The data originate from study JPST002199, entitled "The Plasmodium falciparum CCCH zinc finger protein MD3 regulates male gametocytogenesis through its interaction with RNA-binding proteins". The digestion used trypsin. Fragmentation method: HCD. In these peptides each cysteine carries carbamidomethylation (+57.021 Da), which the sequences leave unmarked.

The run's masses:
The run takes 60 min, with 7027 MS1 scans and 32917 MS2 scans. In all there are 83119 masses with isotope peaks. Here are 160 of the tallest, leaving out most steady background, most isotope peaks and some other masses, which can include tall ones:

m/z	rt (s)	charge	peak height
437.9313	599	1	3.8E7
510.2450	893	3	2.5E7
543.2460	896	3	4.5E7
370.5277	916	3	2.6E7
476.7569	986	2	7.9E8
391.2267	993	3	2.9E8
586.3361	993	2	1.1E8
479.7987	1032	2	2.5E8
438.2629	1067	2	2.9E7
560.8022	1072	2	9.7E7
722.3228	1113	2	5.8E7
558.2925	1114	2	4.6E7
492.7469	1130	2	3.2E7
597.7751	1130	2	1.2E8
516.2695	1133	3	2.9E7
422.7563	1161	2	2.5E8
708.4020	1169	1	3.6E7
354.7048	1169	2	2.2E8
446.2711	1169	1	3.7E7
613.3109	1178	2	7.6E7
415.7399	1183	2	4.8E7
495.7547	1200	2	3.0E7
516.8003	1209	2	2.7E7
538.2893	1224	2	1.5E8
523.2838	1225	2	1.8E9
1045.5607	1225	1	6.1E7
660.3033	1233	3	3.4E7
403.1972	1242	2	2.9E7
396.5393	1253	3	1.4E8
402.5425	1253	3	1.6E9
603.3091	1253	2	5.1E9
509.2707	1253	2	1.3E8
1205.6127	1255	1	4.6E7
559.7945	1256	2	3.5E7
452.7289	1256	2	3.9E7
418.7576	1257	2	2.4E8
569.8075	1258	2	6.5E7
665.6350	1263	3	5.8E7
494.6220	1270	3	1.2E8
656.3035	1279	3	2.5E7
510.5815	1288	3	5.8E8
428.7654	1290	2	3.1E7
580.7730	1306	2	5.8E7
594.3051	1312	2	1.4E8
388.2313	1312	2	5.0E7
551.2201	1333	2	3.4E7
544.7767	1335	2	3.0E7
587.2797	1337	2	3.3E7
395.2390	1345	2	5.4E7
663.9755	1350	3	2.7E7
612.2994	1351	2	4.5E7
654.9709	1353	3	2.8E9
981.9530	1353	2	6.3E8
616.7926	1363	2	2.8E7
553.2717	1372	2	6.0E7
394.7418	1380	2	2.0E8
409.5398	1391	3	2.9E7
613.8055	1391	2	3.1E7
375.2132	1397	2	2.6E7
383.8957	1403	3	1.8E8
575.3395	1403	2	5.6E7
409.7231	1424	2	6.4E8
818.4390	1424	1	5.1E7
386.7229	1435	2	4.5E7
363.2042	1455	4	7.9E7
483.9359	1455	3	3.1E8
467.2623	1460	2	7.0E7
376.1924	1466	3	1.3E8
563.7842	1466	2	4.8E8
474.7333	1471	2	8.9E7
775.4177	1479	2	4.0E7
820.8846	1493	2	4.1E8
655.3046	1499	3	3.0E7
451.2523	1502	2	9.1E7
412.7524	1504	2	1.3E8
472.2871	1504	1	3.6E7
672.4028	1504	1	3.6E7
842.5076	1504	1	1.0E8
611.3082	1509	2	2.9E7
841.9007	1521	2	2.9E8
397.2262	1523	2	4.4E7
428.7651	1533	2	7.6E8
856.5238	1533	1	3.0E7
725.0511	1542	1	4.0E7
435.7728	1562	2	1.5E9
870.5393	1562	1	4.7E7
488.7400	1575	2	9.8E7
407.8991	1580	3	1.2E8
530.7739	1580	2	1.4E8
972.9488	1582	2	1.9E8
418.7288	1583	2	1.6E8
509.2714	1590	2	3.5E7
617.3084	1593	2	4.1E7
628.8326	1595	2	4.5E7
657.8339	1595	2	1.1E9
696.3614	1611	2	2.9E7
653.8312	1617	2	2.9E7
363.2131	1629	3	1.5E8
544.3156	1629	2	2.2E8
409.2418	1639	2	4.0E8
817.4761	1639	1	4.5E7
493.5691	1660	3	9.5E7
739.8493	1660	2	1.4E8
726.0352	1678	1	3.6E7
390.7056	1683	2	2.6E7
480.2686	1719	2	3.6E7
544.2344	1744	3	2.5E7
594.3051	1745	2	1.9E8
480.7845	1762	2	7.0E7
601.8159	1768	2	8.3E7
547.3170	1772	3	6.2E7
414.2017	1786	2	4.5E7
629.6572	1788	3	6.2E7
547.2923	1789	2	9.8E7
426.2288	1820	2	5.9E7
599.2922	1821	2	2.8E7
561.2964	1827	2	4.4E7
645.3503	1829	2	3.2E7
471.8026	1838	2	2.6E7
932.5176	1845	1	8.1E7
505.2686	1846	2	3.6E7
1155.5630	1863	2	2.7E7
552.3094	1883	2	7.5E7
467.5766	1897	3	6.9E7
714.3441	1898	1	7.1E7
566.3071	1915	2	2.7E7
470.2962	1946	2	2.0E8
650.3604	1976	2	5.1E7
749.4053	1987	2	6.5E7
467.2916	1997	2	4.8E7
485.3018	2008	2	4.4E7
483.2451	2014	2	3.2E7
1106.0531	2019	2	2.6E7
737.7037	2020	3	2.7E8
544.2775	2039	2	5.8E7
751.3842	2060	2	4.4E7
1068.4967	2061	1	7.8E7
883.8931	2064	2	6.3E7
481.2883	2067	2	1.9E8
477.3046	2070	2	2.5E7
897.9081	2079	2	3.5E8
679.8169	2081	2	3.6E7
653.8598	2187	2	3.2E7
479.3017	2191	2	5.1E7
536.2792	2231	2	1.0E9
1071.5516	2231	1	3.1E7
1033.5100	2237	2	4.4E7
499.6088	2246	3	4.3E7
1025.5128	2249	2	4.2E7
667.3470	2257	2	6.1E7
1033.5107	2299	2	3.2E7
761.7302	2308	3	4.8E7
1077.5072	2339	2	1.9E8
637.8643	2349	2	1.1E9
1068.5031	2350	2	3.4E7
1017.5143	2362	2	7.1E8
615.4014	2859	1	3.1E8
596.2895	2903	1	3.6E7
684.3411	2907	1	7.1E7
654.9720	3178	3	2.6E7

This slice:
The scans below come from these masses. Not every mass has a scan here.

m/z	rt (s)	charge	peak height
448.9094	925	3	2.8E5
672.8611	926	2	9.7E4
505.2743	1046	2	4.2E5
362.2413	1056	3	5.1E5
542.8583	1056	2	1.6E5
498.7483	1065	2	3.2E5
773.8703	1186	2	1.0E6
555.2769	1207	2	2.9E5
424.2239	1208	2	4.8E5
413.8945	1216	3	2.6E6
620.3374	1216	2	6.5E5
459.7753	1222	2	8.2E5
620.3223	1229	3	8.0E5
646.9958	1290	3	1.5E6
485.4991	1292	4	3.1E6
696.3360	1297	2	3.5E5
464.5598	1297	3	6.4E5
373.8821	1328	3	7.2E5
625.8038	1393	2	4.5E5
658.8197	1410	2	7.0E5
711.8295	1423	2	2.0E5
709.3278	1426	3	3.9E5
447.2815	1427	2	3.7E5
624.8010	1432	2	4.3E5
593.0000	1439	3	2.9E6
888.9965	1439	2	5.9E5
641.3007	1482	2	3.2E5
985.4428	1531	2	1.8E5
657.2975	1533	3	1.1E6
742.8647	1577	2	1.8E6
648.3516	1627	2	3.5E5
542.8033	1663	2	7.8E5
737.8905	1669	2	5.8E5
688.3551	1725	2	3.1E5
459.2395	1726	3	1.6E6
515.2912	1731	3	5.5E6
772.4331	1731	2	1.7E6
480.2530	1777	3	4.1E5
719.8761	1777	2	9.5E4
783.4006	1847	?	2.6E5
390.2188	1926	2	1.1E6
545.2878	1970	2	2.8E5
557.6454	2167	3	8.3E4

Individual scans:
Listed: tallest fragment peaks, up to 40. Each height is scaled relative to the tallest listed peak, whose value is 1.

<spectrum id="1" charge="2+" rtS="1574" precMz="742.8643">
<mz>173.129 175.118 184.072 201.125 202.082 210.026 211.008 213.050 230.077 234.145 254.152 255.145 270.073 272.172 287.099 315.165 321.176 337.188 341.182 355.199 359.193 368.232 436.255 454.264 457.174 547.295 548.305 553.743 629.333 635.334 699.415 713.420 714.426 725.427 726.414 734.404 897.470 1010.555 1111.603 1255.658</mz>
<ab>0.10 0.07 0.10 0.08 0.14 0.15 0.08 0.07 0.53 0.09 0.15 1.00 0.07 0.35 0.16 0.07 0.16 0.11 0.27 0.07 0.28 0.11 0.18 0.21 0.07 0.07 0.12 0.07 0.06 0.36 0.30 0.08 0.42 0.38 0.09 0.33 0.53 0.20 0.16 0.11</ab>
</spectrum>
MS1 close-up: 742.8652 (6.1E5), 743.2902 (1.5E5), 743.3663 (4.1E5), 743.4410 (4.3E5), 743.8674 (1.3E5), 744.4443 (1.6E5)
Peak annotations: 234.145: y2 +SK, 321.176: y3 +S, 548.305: y5 +NL, 635.334: y6 +S, 734.404: y7 +V, 897.470: y8 +Y, 1010.555: y9 +L, 1111.603: y10 +T, 1255.658: y12 +GS, 230.077: b2 +ND, 287.099: b3 +G, 359.193: y7-NH3²⁺, 547.295: y10-H2O²⁺, 213.050: b2-NH3, 270.073: b3-NH3, 457.174: b5-H2O, 202.082: a2, 173.129: LS-CO internal, 201.125: LS internal, 315.165: SNL internal
Plausible peptides:
1) NDGSTLYVSNLSSK 0.99

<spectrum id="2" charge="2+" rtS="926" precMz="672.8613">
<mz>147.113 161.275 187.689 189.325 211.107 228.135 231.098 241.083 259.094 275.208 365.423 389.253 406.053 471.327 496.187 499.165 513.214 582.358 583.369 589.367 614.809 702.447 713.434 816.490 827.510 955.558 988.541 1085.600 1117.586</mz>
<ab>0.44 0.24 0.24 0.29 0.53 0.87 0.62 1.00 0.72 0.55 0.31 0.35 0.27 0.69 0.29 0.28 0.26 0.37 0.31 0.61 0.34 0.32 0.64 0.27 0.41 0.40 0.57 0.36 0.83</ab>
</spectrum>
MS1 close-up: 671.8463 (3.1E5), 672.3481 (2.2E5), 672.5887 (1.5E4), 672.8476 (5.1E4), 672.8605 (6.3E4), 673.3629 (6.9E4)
Peak annotations: 147.113: y1 +K, 275.208: y2 +K, 389.253: y3 +N, 589.367: y5 +TV, 702.447: y6 +I, 816.490: y7 +N, 988.541: y9 +GD, 1117.586: y10 +E, 228.135: b2 +VQ, 614.809: y11-NH3²⁺, 211.107: b2-NH3
Plausible peptides:
1) VQEGDNITVNKK 0.99

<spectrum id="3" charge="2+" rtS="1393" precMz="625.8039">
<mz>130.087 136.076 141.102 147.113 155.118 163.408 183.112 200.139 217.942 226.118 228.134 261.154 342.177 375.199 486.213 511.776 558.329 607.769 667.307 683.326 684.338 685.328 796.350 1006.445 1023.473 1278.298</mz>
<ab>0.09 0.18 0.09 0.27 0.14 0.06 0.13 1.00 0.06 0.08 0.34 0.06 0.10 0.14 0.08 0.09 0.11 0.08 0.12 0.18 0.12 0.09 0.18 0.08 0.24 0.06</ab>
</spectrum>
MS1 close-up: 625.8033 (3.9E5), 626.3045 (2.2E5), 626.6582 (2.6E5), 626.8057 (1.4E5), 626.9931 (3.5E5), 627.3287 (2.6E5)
Peak annotations: 147.113: y1 +K, 261.154: y2 +N, 375.199: y3 +N, 667.307: y5 +EY, 796.350: y6 +E, 1023.473: y8 +NI, 228.134: b2 +NI, 342.177: b3 +N, 130.087: y1-NH3, 1006.445: y8-NH3, 200.139: a2, 136.076: immonium Y
Plausible peptides:
1) NINIEEYNNK 0.99

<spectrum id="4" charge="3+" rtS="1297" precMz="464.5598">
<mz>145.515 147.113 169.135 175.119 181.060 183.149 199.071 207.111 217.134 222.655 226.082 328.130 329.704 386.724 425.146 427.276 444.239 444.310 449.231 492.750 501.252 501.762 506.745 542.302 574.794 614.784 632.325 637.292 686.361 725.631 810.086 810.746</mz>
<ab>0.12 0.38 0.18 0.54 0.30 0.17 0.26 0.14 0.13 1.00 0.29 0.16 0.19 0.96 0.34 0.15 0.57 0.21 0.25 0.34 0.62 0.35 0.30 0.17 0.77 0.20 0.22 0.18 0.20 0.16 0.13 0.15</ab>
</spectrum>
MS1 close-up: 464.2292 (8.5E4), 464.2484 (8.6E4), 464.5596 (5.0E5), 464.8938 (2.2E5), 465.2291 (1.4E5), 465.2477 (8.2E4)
Peak annotations: 175.119: y1 +R, 444.310: y3 +LR, 222.655: y3²⁺, 329.704: y5²⁺ +VD, 386.724: y6²⁺ +N, 444.239: y7²⁺ +D, 501.252: y8²⁺ +N, 574.794: y9²⁺ +F, 427.276: y3-NH3, 542.302: y4-NH3, 492.750: y8-NH3²⁺, 226.082: b2-H2O
Plausible peptides:
1) ENFNDNVDLRR 0.99

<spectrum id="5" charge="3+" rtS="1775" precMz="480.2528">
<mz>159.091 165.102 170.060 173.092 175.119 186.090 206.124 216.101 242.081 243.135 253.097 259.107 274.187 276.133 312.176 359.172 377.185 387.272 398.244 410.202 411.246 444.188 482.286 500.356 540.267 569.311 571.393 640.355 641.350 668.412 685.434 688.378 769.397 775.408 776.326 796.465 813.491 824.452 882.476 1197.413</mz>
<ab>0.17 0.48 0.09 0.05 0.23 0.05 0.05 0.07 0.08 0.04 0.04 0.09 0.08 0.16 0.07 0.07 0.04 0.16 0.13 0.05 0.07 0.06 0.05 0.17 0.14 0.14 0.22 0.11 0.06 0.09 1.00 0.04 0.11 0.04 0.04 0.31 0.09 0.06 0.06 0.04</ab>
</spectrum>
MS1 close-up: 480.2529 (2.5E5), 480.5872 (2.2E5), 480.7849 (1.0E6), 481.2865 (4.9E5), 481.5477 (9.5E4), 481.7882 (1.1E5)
Peak annotations: 175.119: y1 +R, 312.176: y2 +H, 411.246: y3 +V, 206.124: y3²⁺, 482.286: y4 +A, 569.311: y5 +S, 640.355: y6 +A, 769.397: y7 +E, 882.476: y8 +L, 444.188: b3 +WEQ, 159.091: immonium W
Plausible peptides:
1) WEQLLEASAVHR 0.99
Probably co-isolated: FQNALLVR (2+), giving 274.187: y2, 276.133: b2, 387.272: y3, 500.356: y4, 571.393: y5, 685.434: y6, 813.491: y7

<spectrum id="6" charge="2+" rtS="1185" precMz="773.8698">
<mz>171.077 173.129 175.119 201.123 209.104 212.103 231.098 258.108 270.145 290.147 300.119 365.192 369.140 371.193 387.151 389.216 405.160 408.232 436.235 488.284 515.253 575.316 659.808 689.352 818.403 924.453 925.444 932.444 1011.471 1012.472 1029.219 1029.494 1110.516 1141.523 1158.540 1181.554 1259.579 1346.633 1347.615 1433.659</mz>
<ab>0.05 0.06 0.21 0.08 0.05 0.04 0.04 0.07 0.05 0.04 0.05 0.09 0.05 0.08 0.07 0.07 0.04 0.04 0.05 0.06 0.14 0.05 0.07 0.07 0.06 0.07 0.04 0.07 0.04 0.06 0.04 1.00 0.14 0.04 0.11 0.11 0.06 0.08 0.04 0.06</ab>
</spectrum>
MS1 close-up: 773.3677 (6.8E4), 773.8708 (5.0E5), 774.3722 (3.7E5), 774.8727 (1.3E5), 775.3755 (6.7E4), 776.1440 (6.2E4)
Peak annotations: 175.119: y1 +R, 290.147: y2 +D, 389.216: y3 +V, 488.284: y4 +V, 575.316: y5 +S, 689.352: y6 +N, 818.403: y7 +E, 932.444: y8 +N, 1029.494: y9 +P, 515.253: y9²⁺, 1259.579: y11 +TE, 1346.633: y12 +S, 1433.659: y13 +S, 201.123: b2 +IS, 1158.540: b11, 1011.471: y9-H2O, 1012.472: y9-NH3, 270.145: b3-H2O, 371.193: b4-H2O, 173.129: a2, 212.103: PN internal, 231.098: TE internal, 405.160: SSTE internal
Plausible peptides:
1) ISSTEPNENSVVDR 0.99

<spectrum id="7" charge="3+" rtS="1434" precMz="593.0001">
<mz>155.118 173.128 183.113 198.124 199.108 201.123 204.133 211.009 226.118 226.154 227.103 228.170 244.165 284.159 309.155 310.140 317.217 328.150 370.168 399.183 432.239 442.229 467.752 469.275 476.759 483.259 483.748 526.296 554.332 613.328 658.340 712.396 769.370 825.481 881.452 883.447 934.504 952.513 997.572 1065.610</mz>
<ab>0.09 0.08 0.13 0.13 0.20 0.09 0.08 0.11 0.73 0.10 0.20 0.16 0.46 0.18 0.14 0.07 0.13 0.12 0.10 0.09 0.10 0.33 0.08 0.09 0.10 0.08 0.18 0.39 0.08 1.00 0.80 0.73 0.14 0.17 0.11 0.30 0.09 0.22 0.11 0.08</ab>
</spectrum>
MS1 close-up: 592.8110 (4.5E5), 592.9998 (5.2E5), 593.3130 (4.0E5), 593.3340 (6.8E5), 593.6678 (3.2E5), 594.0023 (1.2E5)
Peak annotations: 244.165: y2 +PK, 469.275: y4 +PQ, 526.296: y5 +G, 613.328: y6 +S, 712.396: y7 +V, 825.481: y8 +I, 997.572: y10 +TA, 228.170: b2 +VK, 554.332: b5 +TPQ, 952.513: b9, 476.759: b9²⁺, 226.154: y2-H2O, 432.239: b8-H2O²⁺, 934.504: b9-H2O, 467.752: b9-H2O²⁺, 198.124: PQ-CO internal, 199.108: TP internal, 226.118: PQ internal, 227.103: PE internal, 310.140: PET-H2O internal, 328.150: PET internal, 370.168: SGPQ internal, 399.183: PETA internal
Plausible peptides:
1) VKTPQPETAIVSGPQPK 0.99

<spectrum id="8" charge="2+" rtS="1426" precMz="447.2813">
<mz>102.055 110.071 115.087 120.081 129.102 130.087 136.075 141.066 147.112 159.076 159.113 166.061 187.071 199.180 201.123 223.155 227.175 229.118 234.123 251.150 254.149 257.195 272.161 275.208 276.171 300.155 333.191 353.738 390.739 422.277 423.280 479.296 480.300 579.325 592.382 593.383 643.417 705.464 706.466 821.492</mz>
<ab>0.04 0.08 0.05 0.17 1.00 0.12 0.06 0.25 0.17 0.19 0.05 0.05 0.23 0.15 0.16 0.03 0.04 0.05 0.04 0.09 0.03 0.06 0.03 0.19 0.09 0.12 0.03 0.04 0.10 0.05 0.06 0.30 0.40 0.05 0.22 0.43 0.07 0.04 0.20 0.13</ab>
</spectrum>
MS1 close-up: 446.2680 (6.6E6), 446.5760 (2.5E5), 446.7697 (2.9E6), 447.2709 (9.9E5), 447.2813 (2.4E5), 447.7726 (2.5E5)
Peak annotations: 147.112: y1 +K, 643.417: y6, 390.739: y7²⁺ +H, 251.150: b2 +LH, 129.102: y1-H2O, 130.087: y1-NH3, 223.155: a2, 110.071: immonium H
Plausible peptides:
1) LHVLNGIK 0.90
Probably co-isolated: ADIIGFKK (2+), giving 187.071: b2, 275.208: y2, 300.155: b3, 422.277: y3, 479.296: y4, 592.382: y5, 705.464: y6

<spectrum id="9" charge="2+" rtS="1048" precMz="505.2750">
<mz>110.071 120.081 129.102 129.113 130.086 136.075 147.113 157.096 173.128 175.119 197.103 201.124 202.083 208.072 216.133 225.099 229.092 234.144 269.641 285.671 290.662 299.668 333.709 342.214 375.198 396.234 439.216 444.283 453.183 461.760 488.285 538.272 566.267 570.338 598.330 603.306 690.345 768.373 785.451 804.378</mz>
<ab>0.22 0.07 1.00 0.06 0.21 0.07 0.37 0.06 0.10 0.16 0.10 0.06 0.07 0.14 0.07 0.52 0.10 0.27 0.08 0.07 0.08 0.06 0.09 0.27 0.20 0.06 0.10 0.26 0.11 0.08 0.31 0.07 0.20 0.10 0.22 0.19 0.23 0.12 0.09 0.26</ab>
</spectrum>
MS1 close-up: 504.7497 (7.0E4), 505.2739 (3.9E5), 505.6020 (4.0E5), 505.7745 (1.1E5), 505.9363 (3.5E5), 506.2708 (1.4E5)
Peak annotations: 147.113: y1 +K, 234.144: y2 +S, 444.283: y4 +PI, 785.451: y7 +NNL, 461.760: y8²⁺ +H, 225.099: b2 +SH, 453.183: b4 +NN, 566.267: b5 +L, 129.102: y1-H2O, 130.086: y1-NH3, 216.133: y2-H2O, 197.103: a2, 538.272: a5, 110.071: immonium H
Plausible peptides:
1) SHNNLPISK 0.99
Probably co-isolated: RKPSEINSDIAER (3+), giving 175.119: y1, 375.198: y3, 488.285: y4, 598.330: b5, 603.306: y5, 690.345: y6, 804.378: y7

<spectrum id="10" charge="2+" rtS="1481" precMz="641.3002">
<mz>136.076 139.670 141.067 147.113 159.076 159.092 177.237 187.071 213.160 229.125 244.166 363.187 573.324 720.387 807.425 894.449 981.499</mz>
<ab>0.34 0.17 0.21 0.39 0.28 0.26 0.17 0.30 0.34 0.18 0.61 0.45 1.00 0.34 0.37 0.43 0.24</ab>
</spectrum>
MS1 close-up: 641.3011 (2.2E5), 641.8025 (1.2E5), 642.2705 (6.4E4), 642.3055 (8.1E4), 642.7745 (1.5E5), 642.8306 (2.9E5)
Peak annotations: 147.113: y1 +K, 363.187: y3 +SE, 573.324: y5 +PL, 720.387: y6 +F, 807.425: y7 +S, 894.449: y8 +S, 981.499: y9 +S, 187.071: b2 +AD, 159.076: a2
Plausible peptides:
1) ADNSSSFPLSEK 0.99

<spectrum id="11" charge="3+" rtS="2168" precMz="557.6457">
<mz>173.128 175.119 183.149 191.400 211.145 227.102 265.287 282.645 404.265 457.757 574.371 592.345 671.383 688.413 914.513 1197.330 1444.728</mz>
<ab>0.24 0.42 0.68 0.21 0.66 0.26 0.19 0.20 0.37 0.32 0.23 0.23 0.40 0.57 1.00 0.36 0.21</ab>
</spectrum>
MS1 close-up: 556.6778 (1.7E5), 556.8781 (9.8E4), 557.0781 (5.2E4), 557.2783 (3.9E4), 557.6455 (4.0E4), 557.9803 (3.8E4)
Peak annotations: 175.119: y1 +R, 404.265: y3 +TK, 574.371: y5 +AV, 688.413: y6 +N, 914.513: y8 +PE, 457.757: y8²⁺, 211.145: b2 +PL, 671.383: y6-NH3, 592.345: b6-H2O, 183.149: a2, 227.102: PE internal
Plausible peptides:
1) PLVQATFPENAVTKR 0.90

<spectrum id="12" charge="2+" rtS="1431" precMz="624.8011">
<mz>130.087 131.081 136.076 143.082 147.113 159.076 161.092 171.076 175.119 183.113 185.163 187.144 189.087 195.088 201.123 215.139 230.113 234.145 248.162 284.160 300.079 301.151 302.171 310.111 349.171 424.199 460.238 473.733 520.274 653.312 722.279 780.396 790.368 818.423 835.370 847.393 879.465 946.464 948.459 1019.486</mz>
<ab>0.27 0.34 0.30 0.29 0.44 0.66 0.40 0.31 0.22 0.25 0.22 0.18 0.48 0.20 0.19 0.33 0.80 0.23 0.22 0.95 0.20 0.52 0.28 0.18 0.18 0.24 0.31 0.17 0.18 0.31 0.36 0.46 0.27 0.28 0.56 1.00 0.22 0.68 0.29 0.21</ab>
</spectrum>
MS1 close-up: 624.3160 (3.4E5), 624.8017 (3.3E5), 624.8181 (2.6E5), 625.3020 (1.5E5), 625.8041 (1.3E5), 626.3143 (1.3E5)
Peak annotations: 147.113: y1 +K, 234.145: y2 +S, 349.171: y3 +D, 722.279: y6 +EED, 835.370: y7 +L, 948.459: y8 +I, 1019.486: y9 +A, 159.076: b2 +SA, 230.113: b3 +A, 301.151: b4 +A, 130.087: y1-NH3, 131.081: a2
Plausible peptides:
1) SAAAILEEDDSK 0.99

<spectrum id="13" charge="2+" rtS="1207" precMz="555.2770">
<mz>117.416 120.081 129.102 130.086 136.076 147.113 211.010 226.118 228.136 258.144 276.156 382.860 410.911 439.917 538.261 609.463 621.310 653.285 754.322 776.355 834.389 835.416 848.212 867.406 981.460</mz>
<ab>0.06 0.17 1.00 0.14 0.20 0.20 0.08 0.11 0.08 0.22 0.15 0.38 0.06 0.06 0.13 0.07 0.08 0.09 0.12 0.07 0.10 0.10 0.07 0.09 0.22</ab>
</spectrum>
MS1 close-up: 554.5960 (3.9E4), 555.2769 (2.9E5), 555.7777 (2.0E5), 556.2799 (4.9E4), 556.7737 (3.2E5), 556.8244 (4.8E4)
Peak annotations: 147.113: y1 +K, 276.156: y2 +E, 538.261: y4 +FD, 653.285: y5 +D, 754.322: y6 +T, 867.406: y7 +L, 981.460: y8 +N, 834.389: b7, 129.102: y1-H2O, 130.086: y1-NH3, 258.144: y2-H2O, 226.118: b2-NH3, 228.136: NL internal, 120.081: immonium F
Plausible peptides:
1) KNLTDFDEK 0.75
2) KNEFSVEEK 0.25

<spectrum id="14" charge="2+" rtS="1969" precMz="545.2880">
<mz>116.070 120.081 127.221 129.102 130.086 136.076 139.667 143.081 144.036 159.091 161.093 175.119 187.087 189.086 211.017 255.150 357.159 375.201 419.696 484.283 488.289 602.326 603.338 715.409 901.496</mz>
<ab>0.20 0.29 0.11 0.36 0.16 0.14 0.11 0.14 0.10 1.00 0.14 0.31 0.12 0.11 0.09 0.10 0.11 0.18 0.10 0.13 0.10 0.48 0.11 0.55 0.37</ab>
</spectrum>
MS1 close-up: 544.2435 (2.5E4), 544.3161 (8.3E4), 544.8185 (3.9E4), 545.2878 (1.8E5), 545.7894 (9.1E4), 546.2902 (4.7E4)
Peak annotations: 175.119: y1 +R, 375.201: y3 +AE, 488.289: y4 +I, 602.326: y5 +N, 715.409: y6 +L, 901.496: y7 +W, 189.086: b2 +ST, 357.159: b3-H2O, 161.093: a2, 159.091: immonium W
Plausible peptides:
1) STWLNIAER 0.99

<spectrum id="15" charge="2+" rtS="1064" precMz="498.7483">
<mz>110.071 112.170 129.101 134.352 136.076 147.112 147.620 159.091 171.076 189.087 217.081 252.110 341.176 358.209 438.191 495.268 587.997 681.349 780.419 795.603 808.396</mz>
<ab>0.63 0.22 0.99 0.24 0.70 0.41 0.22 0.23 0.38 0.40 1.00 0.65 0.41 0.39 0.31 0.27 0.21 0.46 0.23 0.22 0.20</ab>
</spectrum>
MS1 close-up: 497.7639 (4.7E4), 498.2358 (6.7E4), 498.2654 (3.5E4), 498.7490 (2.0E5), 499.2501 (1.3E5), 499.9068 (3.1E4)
Peak annotations: 147.112: y1 +K, 358.209: y3 +NP, 495.268: y4 +H, 681.349: y5 +W, 341.176: y5²⁺, 780.419: y6 +V, 217.081: b2 +TD, 129.101: y1-H2O, 189.087: a2, 252.110: HN internal, 438.191: WHN internal, 110.071: immonium H, 159.091: immonium W
Plausible peptides:
1) TDVWHNPK 0.99

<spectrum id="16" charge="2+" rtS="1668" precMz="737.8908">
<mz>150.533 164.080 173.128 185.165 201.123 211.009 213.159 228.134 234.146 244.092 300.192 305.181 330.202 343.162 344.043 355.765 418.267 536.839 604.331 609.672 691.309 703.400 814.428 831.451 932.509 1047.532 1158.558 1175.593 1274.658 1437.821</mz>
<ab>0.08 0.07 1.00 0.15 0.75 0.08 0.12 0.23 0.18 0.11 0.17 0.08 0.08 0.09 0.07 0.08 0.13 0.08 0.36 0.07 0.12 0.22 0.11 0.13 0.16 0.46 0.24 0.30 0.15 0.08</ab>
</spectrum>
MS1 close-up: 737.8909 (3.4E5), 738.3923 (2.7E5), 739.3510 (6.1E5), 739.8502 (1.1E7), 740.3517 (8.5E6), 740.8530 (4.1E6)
Peak annotations: 234.146: y2 +SK, 305.181: y3 +A, 418.267: y4 +L, 604.331: y6 +GE, 703.400: y7 +V, 831.451: y8 +Q, 932.509: y9 +T, 1047.532: y10 +D, 1175.593: y11 +Q, 1274.658: y12 +V, 201.123: b2 +SI, 300.192: b3 +V, 814.428: y8-NH3, 1158.558: y11-NH3, 173.128: a2, 185.165: IV-CO internal, 213.159: IV internal, 228.134: VQ internal, 244.092: QD internal, 343.162: VQD internal
Plausible peptides:
1) SIVQDTQVGELASK 0.99

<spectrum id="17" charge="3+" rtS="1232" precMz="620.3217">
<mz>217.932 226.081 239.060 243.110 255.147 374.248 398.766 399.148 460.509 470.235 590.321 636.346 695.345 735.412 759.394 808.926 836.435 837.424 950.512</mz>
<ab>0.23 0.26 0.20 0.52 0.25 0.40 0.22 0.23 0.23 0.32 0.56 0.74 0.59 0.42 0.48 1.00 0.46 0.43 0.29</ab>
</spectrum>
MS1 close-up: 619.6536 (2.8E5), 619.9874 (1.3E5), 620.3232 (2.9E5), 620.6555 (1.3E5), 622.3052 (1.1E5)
Peak annotations: 374.248: y3 +AKR, 636.346: y5 +FD, 735.412: y6 +V, 950.512: y8 +NT, 759.394: y13²⁺, 808.926: y14²⁺ +V, 243.110: b2 +NQ, 226.081: b2-NH3
Plausible peptides:
1) NQVARNPENTVFDAKR 0.90

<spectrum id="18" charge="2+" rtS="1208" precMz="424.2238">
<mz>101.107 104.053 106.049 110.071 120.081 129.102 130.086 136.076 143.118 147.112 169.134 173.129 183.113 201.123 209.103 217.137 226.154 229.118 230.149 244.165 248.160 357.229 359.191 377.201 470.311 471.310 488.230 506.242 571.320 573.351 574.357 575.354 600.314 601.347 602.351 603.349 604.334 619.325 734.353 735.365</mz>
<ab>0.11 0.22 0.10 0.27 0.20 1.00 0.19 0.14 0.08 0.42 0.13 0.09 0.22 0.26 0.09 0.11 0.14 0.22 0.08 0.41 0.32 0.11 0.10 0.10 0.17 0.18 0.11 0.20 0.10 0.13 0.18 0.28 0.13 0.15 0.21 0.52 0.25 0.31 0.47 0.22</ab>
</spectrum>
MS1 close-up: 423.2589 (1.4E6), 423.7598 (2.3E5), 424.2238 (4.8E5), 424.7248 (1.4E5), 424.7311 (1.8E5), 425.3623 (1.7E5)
Peak annotations: 147.112: y1 +K, 248.160: y2 +T, 377.201: y3 +E, 506.242: y4 +E, 619.325: y5 +I, 734.353: y6 +D, 229.118: b2 +LD, 129.102: y1-H2O, 130.086: y1-NH3, 230.149: y2-H2O, 359.191: y3-H2O, 488.230: y4-H2O, 201.123: a2, 101.107: immonium K
Plausible peptides:
1) LDIEETK 0.99

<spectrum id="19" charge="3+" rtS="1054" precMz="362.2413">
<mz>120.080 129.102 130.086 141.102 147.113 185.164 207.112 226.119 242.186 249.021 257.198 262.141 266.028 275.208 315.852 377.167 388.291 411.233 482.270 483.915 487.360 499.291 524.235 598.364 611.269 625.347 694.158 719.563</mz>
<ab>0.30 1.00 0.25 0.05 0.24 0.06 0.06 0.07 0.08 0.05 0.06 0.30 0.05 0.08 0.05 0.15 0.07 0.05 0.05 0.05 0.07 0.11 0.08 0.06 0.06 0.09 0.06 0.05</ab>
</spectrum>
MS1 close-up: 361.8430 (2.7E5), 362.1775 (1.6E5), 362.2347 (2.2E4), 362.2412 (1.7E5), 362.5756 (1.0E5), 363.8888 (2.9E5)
Peak annotations: 147.113: y1 +K, 275.208: y2 +K, 388.291: y3 +I, 487.360: y4 +V, 242.186: b2 +KI, 499.291: b4 +QE, 129.102: y1-H2O, 130.086: y1-NH3, 257.198: y2-H2O
Plausible peptides:
1) KIQEVVIKK 0.99

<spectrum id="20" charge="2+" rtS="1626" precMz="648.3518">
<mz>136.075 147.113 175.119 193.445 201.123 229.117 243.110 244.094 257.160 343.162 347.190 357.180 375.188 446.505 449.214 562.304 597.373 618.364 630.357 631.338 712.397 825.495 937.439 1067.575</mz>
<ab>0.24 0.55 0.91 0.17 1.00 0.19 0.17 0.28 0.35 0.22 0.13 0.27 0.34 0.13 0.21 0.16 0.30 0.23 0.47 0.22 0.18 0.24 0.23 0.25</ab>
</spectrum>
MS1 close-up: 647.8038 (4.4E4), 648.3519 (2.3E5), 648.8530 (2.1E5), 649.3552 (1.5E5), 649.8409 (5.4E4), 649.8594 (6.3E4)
Peak annotations: 147.113: y1 +K, 597.373: y5, 712.397: y6 +D, 825.495: y7 +I, 1067.575: y9 +NQ, 229.117: b2 +DL, 343.162: b3 +N, 937.439: b8, 201.123: a2, 243.110: NQ internal, 357.180: QID internal
Plausible peptides:
1) DLNQIDHTIVK 0.99

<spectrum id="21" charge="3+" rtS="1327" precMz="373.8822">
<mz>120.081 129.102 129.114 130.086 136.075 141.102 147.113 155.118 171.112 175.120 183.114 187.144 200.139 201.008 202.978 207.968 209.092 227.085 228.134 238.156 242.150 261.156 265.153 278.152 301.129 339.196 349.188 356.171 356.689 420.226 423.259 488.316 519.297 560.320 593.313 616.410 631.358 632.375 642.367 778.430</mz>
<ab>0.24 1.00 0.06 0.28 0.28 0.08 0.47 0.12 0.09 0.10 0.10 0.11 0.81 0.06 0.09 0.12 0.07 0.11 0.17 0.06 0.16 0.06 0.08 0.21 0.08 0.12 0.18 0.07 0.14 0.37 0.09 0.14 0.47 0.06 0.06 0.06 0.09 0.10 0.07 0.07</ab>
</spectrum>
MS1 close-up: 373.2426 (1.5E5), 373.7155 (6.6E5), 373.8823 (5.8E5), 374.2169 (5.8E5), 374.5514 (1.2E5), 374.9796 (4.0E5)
Peak annotations: 147.113: y1 +K, 423.259: y3 +YL, 631.358: y5 +AH, 778.430: y6 +F, 560.320: b5, 349.188: b6²⁺ +H, 129.102: y1-H2O, 130.086: y1-NH3, 356.171: FAH internal, 120.081: immonium F, 136.075: immonium Y
Plausible peptides:
1) NKVFAHYLK 0.98

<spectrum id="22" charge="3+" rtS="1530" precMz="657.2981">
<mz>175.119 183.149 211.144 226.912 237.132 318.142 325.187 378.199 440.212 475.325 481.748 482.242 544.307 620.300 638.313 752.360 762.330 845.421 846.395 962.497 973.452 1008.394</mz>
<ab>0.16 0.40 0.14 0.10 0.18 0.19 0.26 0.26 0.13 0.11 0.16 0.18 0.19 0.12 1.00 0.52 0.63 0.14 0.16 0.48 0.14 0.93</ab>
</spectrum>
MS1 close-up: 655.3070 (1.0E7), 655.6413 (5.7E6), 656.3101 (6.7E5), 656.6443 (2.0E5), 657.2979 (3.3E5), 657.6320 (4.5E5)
Peak annotations: 378.199: y4, 638.313: y6 +PY, 752.360: y7 +N, 962.497: y9 +PL, 481.748: y9²⁺, 762.330: b7, 1008.394: b9 +MD, 620.300: y6-H2O, 183.149: PL-CO internal, 211.144: PL internal, 325.187: PLN internal, 440.212: DPLN internal
Plausible peptides:
1) KDTSTNDMDPLNPYGSSK 0.90

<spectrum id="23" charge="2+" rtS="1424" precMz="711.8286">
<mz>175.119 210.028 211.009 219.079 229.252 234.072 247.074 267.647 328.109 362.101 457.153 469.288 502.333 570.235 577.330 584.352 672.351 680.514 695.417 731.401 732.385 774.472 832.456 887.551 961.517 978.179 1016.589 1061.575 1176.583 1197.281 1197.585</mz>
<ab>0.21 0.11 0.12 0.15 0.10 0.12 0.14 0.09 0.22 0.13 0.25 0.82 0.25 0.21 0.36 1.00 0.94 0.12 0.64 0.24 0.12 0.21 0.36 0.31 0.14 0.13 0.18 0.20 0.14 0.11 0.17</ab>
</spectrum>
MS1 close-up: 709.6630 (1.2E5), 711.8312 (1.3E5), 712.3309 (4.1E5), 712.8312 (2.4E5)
Peak annotations: 175.119: y1 +R, 502.333: y4 +TLI, 731.401: y6 +ND, 832.456: y7 +T, 1176.583: y10 +DTQ, 247.074: b2 +MD, 362.101: b3 +D, 219.079: a2
Plausible peptides:
1) MDDTQTNDTLIR 0.99

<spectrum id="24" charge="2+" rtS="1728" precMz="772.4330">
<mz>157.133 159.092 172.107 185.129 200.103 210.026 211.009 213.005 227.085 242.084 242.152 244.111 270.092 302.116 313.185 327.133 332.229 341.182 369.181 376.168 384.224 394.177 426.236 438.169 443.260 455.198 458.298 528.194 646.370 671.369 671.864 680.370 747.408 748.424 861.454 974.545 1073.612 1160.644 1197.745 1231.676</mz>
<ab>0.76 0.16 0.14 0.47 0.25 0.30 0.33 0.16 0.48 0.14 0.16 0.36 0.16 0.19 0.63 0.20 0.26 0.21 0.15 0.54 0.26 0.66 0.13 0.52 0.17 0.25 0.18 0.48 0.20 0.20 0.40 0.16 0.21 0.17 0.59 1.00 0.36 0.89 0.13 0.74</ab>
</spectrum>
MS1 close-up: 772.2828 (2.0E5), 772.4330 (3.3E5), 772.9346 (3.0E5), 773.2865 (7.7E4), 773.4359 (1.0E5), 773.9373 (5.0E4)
Peak annotations: 332.229: y3 +GKK, 646.370: y5 +WQ, 747.408: y6 +T, 861.454: y7 +N, 974.545: y8 +L, 1073.612: y9 +V, 1160.644: y10 +S, 1231.676: y11 +A, 680.370: y12²⁺ +Q, 185.129: b2 +AL, 313.185: b3 +Q, 384.224: b4 +A, 443.260: y4-NH3, 671.369: y12-H2O²⁺, 671.864: y12-NH3²⁺, 157.133: a2, 172.107: QA-CO internal, 200.103: QA internal, 242.152: LQ internal, 159.092: immonium W
Plausible peptides:
1) ALQASVLNTWQGKK 0.99

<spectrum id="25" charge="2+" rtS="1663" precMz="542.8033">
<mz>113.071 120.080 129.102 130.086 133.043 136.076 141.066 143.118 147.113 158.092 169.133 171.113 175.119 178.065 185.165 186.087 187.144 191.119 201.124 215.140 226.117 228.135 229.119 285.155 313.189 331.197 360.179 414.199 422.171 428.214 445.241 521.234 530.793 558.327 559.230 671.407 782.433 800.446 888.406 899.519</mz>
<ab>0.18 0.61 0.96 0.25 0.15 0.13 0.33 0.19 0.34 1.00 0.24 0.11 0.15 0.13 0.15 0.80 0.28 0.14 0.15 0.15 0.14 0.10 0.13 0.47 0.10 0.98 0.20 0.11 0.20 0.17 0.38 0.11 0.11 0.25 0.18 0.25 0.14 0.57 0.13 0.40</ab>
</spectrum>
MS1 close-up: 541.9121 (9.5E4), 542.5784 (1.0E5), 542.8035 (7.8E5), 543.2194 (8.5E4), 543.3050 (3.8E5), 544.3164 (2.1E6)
Peak annotations: 147.113: y1 +K, 331.197: y3 +PS, 445.241: y4 +N, 558.327: y5 +L, 671.407: y6 +L, 800.446: y7 +E, 899.519: y8 +V, 186.087: b2 +NA, 285.155: b3 +V, 414.199: b4 +E, 129.102: y1-H2O, 130.086: y1-NH3, 313.189: y3-H2O, 428.214: y4-NH3, 782.433: y7-H2O, 158.092: a2, 143.118: AV-CO internal, 171.113: AV internal, 201.124: VE-CO internal, 228.135: LN internal, 229.119: VE internal
Plausible peptides:
1) NAVELLNPSK 0.99

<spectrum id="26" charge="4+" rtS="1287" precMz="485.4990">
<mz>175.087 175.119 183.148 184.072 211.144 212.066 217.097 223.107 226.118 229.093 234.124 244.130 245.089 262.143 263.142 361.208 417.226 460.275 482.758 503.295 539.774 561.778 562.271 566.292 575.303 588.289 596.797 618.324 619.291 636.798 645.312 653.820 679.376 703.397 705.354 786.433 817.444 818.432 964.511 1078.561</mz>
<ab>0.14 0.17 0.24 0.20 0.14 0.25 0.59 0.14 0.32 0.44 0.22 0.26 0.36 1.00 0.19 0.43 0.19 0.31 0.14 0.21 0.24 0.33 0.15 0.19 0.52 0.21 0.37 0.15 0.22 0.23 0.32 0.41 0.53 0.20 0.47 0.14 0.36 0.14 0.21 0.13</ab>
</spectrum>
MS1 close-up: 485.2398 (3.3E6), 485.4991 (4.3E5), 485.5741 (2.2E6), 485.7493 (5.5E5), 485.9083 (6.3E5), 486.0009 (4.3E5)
Peak annotations: 175.119: y1 +R, 503.295: y4 +QSL, 618.324: y5 +D, 705.354: y6 +S, 417.226: y7²⁺ +K, 561.778: y10²⁺ +SSD, 619.291: y11²⁺ +D, 817.444: b7
Plausible peptides:
1) IKPLSYDSSDKSDQSLR 0.90
Probably co-isolated: FNNNFNKDVVDK (3+), giving 361.208: y3, 460.275: y4, 575.303: y5, 703.397: y6, 964.511: y8, 1078.561: y9

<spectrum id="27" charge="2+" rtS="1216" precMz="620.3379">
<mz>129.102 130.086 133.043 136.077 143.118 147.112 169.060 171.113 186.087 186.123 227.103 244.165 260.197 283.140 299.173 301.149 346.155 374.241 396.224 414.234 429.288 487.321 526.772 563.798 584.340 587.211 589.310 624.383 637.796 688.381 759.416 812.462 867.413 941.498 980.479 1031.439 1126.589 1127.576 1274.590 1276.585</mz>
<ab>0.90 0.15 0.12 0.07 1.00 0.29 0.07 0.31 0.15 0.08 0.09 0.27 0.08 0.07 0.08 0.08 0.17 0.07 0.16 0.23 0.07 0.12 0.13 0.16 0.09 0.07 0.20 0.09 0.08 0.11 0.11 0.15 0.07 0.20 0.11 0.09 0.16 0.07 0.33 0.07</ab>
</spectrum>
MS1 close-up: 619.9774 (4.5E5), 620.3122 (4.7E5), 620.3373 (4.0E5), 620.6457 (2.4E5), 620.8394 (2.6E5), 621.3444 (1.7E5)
Peak annotations: 147.112: y1 +K, 260.197: y2 +I, 374.241: y3 +N, 487.321: y4 +I, 624.383: y5 +H, 812.462: y7 +ST, 941.498: y8 +E, 1126.589: y10 +GQ, 563.798: y10²⁺, 171.113: b2 +IG, 299.173: b3 +Q, 980.479: b9, 129.102: y1-H2O, 130.086: y1-NH3, 526.772: y9-NH3²⁺, 143.118: a2, 186.087: GQ internal
Plausible peptides:
1) IGQESTHINIK 0.99
Probably co-isolated: AVGDKLPECEAVCGKPK (3+), giving 244.165: y2, 584.340: b6, 589.310: y5, 688.381: y6, 759.416: y7, 1274.590: y11

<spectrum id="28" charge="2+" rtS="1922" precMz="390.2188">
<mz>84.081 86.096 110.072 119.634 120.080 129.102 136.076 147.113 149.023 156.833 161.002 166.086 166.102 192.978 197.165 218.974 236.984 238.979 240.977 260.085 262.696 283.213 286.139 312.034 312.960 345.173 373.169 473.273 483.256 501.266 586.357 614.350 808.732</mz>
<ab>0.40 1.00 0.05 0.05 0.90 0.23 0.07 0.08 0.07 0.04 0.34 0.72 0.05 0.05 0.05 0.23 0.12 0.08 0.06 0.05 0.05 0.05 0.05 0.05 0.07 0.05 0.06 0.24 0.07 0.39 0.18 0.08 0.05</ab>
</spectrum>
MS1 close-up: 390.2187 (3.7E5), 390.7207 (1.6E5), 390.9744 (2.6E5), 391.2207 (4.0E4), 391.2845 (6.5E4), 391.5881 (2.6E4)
Peak annotations: 166.086: y1 +F, 501.266: b5, 614.350: b6 +I, 483.256: b5-H2O, 473.273: a5, 586.357: a6, 286.139: DGI internal, 373.169: SDGI internal, 84.081: immonium K-NH3, 86.096: immonium L/I, 120.080: immonium F
Plausible peptides:
1) KSDGIIF 0.75

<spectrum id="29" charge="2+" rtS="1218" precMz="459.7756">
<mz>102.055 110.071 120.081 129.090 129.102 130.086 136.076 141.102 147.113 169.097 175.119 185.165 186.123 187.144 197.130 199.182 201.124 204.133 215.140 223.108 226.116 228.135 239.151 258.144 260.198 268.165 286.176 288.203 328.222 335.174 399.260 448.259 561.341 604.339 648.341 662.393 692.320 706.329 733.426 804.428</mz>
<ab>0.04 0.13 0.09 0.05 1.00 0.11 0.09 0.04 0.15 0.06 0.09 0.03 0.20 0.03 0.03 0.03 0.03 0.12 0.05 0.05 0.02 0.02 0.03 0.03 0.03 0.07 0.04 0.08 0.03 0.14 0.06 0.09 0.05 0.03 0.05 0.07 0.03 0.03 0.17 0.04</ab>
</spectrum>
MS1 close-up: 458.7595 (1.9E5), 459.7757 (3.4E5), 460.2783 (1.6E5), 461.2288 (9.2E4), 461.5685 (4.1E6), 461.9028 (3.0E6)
Peak annotations: 147.113: y1 +K, 204.133: y2 +G, 335.174: y3 +M, 448.259: y4 +L, 561.341: y5 +I, 662.393: y6 +T, 733.426: y7 +A, 186.123: b2 +GK, 129.102: y1-H2O, 130.086: y1-NH3, 169.097: b2-NH3, 239.151: b3-H2O, 268.165: ATI-H2O internal, 286.176: ATI internal, 328.222: TIL internal, 399.260: ATIL internal
Plausible peptides:
1) GKATILMGK 0.99

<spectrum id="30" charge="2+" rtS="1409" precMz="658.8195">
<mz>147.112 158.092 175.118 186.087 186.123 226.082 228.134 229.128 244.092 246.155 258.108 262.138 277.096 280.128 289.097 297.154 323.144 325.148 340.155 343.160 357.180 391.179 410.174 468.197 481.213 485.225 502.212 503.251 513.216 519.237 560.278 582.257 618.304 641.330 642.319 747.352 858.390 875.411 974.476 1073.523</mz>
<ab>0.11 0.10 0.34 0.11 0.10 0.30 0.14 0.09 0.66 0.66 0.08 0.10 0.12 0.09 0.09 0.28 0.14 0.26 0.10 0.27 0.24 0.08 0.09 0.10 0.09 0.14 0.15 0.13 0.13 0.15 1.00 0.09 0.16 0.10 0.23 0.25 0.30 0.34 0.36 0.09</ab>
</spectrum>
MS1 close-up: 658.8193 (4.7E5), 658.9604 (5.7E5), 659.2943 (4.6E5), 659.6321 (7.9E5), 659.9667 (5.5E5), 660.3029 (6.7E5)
Peak annotations: 147.112: y1 +K, 262.138: y2 +D, 391.179: y3 +E, 519.237: y4 +Q, 618.304: y5 +V, 747.352: y6 +E, 875.411: y7 +Q, 974.476: y8 +V, 244.092: b2 +EN, 343.160: b3 +V, 502.212: y4-NH3, 858.390: y7-NH3, 226.082: b2-H2O, 325.148: b3-H2O, 228.134: VQ internal, 258.108: QE internal
Plausible peptides:
1) ENVVQEVQEDK 0.99

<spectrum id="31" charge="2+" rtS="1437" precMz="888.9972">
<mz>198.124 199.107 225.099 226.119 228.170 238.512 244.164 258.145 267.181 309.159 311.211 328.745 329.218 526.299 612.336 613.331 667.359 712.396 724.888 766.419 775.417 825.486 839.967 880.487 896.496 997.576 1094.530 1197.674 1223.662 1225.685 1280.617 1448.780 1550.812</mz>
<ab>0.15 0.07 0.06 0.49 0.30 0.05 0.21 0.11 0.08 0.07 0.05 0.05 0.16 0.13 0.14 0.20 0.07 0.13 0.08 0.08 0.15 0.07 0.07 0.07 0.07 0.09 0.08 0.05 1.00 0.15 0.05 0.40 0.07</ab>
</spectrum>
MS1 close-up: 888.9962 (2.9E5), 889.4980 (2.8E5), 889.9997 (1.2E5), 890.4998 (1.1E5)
Same neutral mass as scan 7, in a different charge state and at about the same time. Shared peaks include scan 7's b2, y2, y5, y6, y7, y8 and y10.
Peak annotations: 244.164: y2 +PK, 526.299: y5 +GPQ, 613.331: y6 +S, 712.396: y7 +V, 825.486: y8 +I, 997.576: y10 +TA, 1223.662: y12 +PE, 612.336: y12²⁺, 1448.780: y14 +PQ, 724.888: y14²⁺, 775.417: y15²⁺ +T, 228.170: b2 +VK, 329.218: b3 +T, 667.359: y13-H2O²⁺, 766.419: y15-H2O²⁺, 311.211: b3-H2O, 880.487: precursor-NH3²⁺, 198.124: PQ-CO internal, 199.107: TP internal, 226.119: PQ internal
Plausible peptides:
1) VKTPQPETAIVSGPQPK 0.99

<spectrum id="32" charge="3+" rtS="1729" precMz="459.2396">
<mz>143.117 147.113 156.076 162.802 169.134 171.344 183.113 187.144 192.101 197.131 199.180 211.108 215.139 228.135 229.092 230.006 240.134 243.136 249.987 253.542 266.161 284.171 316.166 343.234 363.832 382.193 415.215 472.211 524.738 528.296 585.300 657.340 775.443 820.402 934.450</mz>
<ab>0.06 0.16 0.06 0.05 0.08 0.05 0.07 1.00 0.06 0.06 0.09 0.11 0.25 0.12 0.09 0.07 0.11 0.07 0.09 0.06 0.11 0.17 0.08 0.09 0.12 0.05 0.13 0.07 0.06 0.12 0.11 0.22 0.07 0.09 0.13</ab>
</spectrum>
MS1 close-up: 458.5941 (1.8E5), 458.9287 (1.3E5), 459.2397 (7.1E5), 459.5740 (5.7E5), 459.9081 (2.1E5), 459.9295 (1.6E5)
Peak annotations: 147.113: y1 +K, 284.171: y2 +H, 415.215: y3 +M, 528.296: y4 +I, 657.340: y5 +E, 820.402: y6 +Y, 934.450: y7 +N, 215.139: b2 +TL, 266.161: y2-H2O, 197.131: b2-H2O, 187.144: a2, 228.135: LN internal, 229.092: NN internal, 243.136: EI internal, 382.193: IMH internal
Plausible peptides:
1) TLLNNYEIMHK 0.99

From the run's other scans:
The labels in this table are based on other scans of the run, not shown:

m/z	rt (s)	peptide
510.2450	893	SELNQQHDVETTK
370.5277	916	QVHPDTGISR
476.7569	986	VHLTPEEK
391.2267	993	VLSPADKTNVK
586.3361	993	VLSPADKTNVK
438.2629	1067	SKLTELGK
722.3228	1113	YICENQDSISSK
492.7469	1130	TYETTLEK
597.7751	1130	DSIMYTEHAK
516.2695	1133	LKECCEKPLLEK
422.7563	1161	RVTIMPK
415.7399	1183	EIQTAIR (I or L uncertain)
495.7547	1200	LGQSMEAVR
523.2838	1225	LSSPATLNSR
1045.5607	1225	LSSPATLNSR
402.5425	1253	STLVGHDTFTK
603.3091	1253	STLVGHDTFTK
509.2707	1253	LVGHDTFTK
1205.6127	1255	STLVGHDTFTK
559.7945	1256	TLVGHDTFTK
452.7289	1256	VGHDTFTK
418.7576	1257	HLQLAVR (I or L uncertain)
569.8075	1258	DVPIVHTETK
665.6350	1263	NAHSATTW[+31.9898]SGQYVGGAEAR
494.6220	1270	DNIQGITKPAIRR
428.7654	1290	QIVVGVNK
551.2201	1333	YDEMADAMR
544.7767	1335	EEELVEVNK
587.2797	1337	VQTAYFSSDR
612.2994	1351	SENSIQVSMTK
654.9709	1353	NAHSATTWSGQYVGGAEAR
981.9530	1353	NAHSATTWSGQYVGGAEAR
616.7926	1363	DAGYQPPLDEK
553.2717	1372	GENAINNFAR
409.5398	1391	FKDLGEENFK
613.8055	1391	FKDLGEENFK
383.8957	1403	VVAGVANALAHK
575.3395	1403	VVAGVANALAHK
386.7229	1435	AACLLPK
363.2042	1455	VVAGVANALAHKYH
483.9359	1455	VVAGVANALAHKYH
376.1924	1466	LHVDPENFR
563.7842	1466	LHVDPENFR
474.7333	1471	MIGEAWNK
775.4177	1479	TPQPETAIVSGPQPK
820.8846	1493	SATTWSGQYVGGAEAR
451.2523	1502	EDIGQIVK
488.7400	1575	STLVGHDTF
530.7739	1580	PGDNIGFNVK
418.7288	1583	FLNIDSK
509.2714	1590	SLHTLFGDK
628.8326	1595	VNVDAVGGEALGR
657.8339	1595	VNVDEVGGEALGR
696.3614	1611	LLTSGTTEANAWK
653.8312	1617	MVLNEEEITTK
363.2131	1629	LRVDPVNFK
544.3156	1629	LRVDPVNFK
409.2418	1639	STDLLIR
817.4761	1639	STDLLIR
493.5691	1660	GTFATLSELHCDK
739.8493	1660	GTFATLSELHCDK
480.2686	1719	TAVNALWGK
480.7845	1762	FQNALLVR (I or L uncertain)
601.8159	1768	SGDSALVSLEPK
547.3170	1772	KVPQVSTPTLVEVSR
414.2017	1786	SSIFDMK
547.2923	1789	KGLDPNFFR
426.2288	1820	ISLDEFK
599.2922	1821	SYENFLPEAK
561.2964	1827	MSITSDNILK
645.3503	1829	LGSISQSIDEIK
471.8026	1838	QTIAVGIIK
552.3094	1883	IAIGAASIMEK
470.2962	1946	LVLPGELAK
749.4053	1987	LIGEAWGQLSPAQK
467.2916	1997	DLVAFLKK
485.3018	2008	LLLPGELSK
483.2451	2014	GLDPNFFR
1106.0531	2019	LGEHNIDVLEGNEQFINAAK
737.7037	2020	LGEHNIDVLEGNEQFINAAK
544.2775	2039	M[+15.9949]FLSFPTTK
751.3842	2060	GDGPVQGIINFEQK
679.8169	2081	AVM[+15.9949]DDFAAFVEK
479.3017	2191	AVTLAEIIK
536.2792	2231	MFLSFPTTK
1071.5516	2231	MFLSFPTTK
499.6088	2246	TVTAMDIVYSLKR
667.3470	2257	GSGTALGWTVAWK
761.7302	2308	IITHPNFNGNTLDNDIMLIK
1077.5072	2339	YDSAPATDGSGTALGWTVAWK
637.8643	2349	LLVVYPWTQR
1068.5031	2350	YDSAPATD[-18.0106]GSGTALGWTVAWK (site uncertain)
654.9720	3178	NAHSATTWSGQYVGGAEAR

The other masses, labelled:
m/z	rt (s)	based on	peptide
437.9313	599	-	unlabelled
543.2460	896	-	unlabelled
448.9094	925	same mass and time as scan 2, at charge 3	VQEGDNITVNKK
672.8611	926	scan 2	VQEGDNITVNKK
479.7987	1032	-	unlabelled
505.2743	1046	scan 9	SHNNLPISK
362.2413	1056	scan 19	KIQEVVIKK
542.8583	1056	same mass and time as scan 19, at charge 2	KIQEVVIKK
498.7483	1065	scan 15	TDVWHNPK
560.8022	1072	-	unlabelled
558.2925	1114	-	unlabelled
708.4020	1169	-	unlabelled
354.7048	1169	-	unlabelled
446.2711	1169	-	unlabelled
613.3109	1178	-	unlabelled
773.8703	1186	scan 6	ISSTEPNENSVVDR
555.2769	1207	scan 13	KNLTDFDEK (uncertain)
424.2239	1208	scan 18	LDIEETK
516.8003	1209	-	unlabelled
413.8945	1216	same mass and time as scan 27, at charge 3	IGQESTHINIK
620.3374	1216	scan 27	IGQESTHINIK
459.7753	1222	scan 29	GKATILMGK
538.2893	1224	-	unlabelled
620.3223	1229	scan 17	NQVARNPENTVFDAKR
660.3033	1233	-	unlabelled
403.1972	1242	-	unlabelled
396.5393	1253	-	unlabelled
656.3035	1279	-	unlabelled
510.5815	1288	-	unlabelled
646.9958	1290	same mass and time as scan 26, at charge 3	IKPLSYDSSDKSDQSLR
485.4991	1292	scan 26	IKPLSYDSSDKSDQSLR
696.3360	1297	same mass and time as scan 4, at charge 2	ENFNDNVDLRR
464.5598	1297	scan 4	ENFNDNVDLRR
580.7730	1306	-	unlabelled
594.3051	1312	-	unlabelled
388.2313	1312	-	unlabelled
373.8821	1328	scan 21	NKVFAHYLK
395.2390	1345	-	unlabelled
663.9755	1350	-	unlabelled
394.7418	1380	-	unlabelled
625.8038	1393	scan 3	NINIEEYNNK
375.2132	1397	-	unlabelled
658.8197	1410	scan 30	ENVVQEVQEDK
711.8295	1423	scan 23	MDDTQTNDTLIR
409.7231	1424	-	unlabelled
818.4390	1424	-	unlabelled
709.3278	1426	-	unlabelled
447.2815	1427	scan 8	LHVLNGIK
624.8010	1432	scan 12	SAAAILEEDDSK
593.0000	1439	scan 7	VKTPQPETAIVSGPQPK
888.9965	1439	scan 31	VKTPQPETAIVSGPQPK
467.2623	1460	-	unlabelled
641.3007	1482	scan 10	ADNSSSFPLSEK
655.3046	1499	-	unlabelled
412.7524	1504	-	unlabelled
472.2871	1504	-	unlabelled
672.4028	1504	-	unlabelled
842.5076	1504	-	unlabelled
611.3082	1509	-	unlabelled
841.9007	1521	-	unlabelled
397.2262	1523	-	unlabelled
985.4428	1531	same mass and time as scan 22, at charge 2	KDTSTNDMDPLNPYGSSK
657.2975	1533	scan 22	KDTSTNDMDPLNPYGSSK
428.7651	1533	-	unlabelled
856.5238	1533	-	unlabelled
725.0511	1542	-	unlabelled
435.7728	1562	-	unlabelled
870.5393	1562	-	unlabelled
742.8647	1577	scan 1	NDGSTLYVSNLSSK
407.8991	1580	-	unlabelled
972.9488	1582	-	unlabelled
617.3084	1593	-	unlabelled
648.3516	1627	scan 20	DLNQIDHTIVK
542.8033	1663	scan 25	NAVELLNPSK
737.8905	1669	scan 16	SIVQDTQVGELASK
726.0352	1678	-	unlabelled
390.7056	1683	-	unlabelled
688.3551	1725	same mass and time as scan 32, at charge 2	TLLNNYEIMHK
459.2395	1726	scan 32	TLLNNYEIMHK
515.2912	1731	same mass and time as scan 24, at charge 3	ALQASVLNTWQGKK
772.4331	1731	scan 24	ALQASVLNTWQGKK
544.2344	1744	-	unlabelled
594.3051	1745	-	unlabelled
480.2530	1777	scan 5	WEQLLEASAVHR
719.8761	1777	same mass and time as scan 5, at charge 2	WEQLLEASAVHR
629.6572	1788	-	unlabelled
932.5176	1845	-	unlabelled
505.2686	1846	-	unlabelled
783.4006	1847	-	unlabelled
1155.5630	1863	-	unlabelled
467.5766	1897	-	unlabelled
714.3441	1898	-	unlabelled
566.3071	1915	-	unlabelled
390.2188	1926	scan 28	KSDGIIF (uncertain)
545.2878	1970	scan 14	STWLNIAER
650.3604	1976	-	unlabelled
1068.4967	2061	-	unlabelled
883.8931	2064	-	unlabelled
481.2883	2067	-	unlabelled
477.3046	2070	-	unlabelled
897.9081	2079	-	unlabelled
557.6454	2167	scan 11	PLVQATFPENAVTKR
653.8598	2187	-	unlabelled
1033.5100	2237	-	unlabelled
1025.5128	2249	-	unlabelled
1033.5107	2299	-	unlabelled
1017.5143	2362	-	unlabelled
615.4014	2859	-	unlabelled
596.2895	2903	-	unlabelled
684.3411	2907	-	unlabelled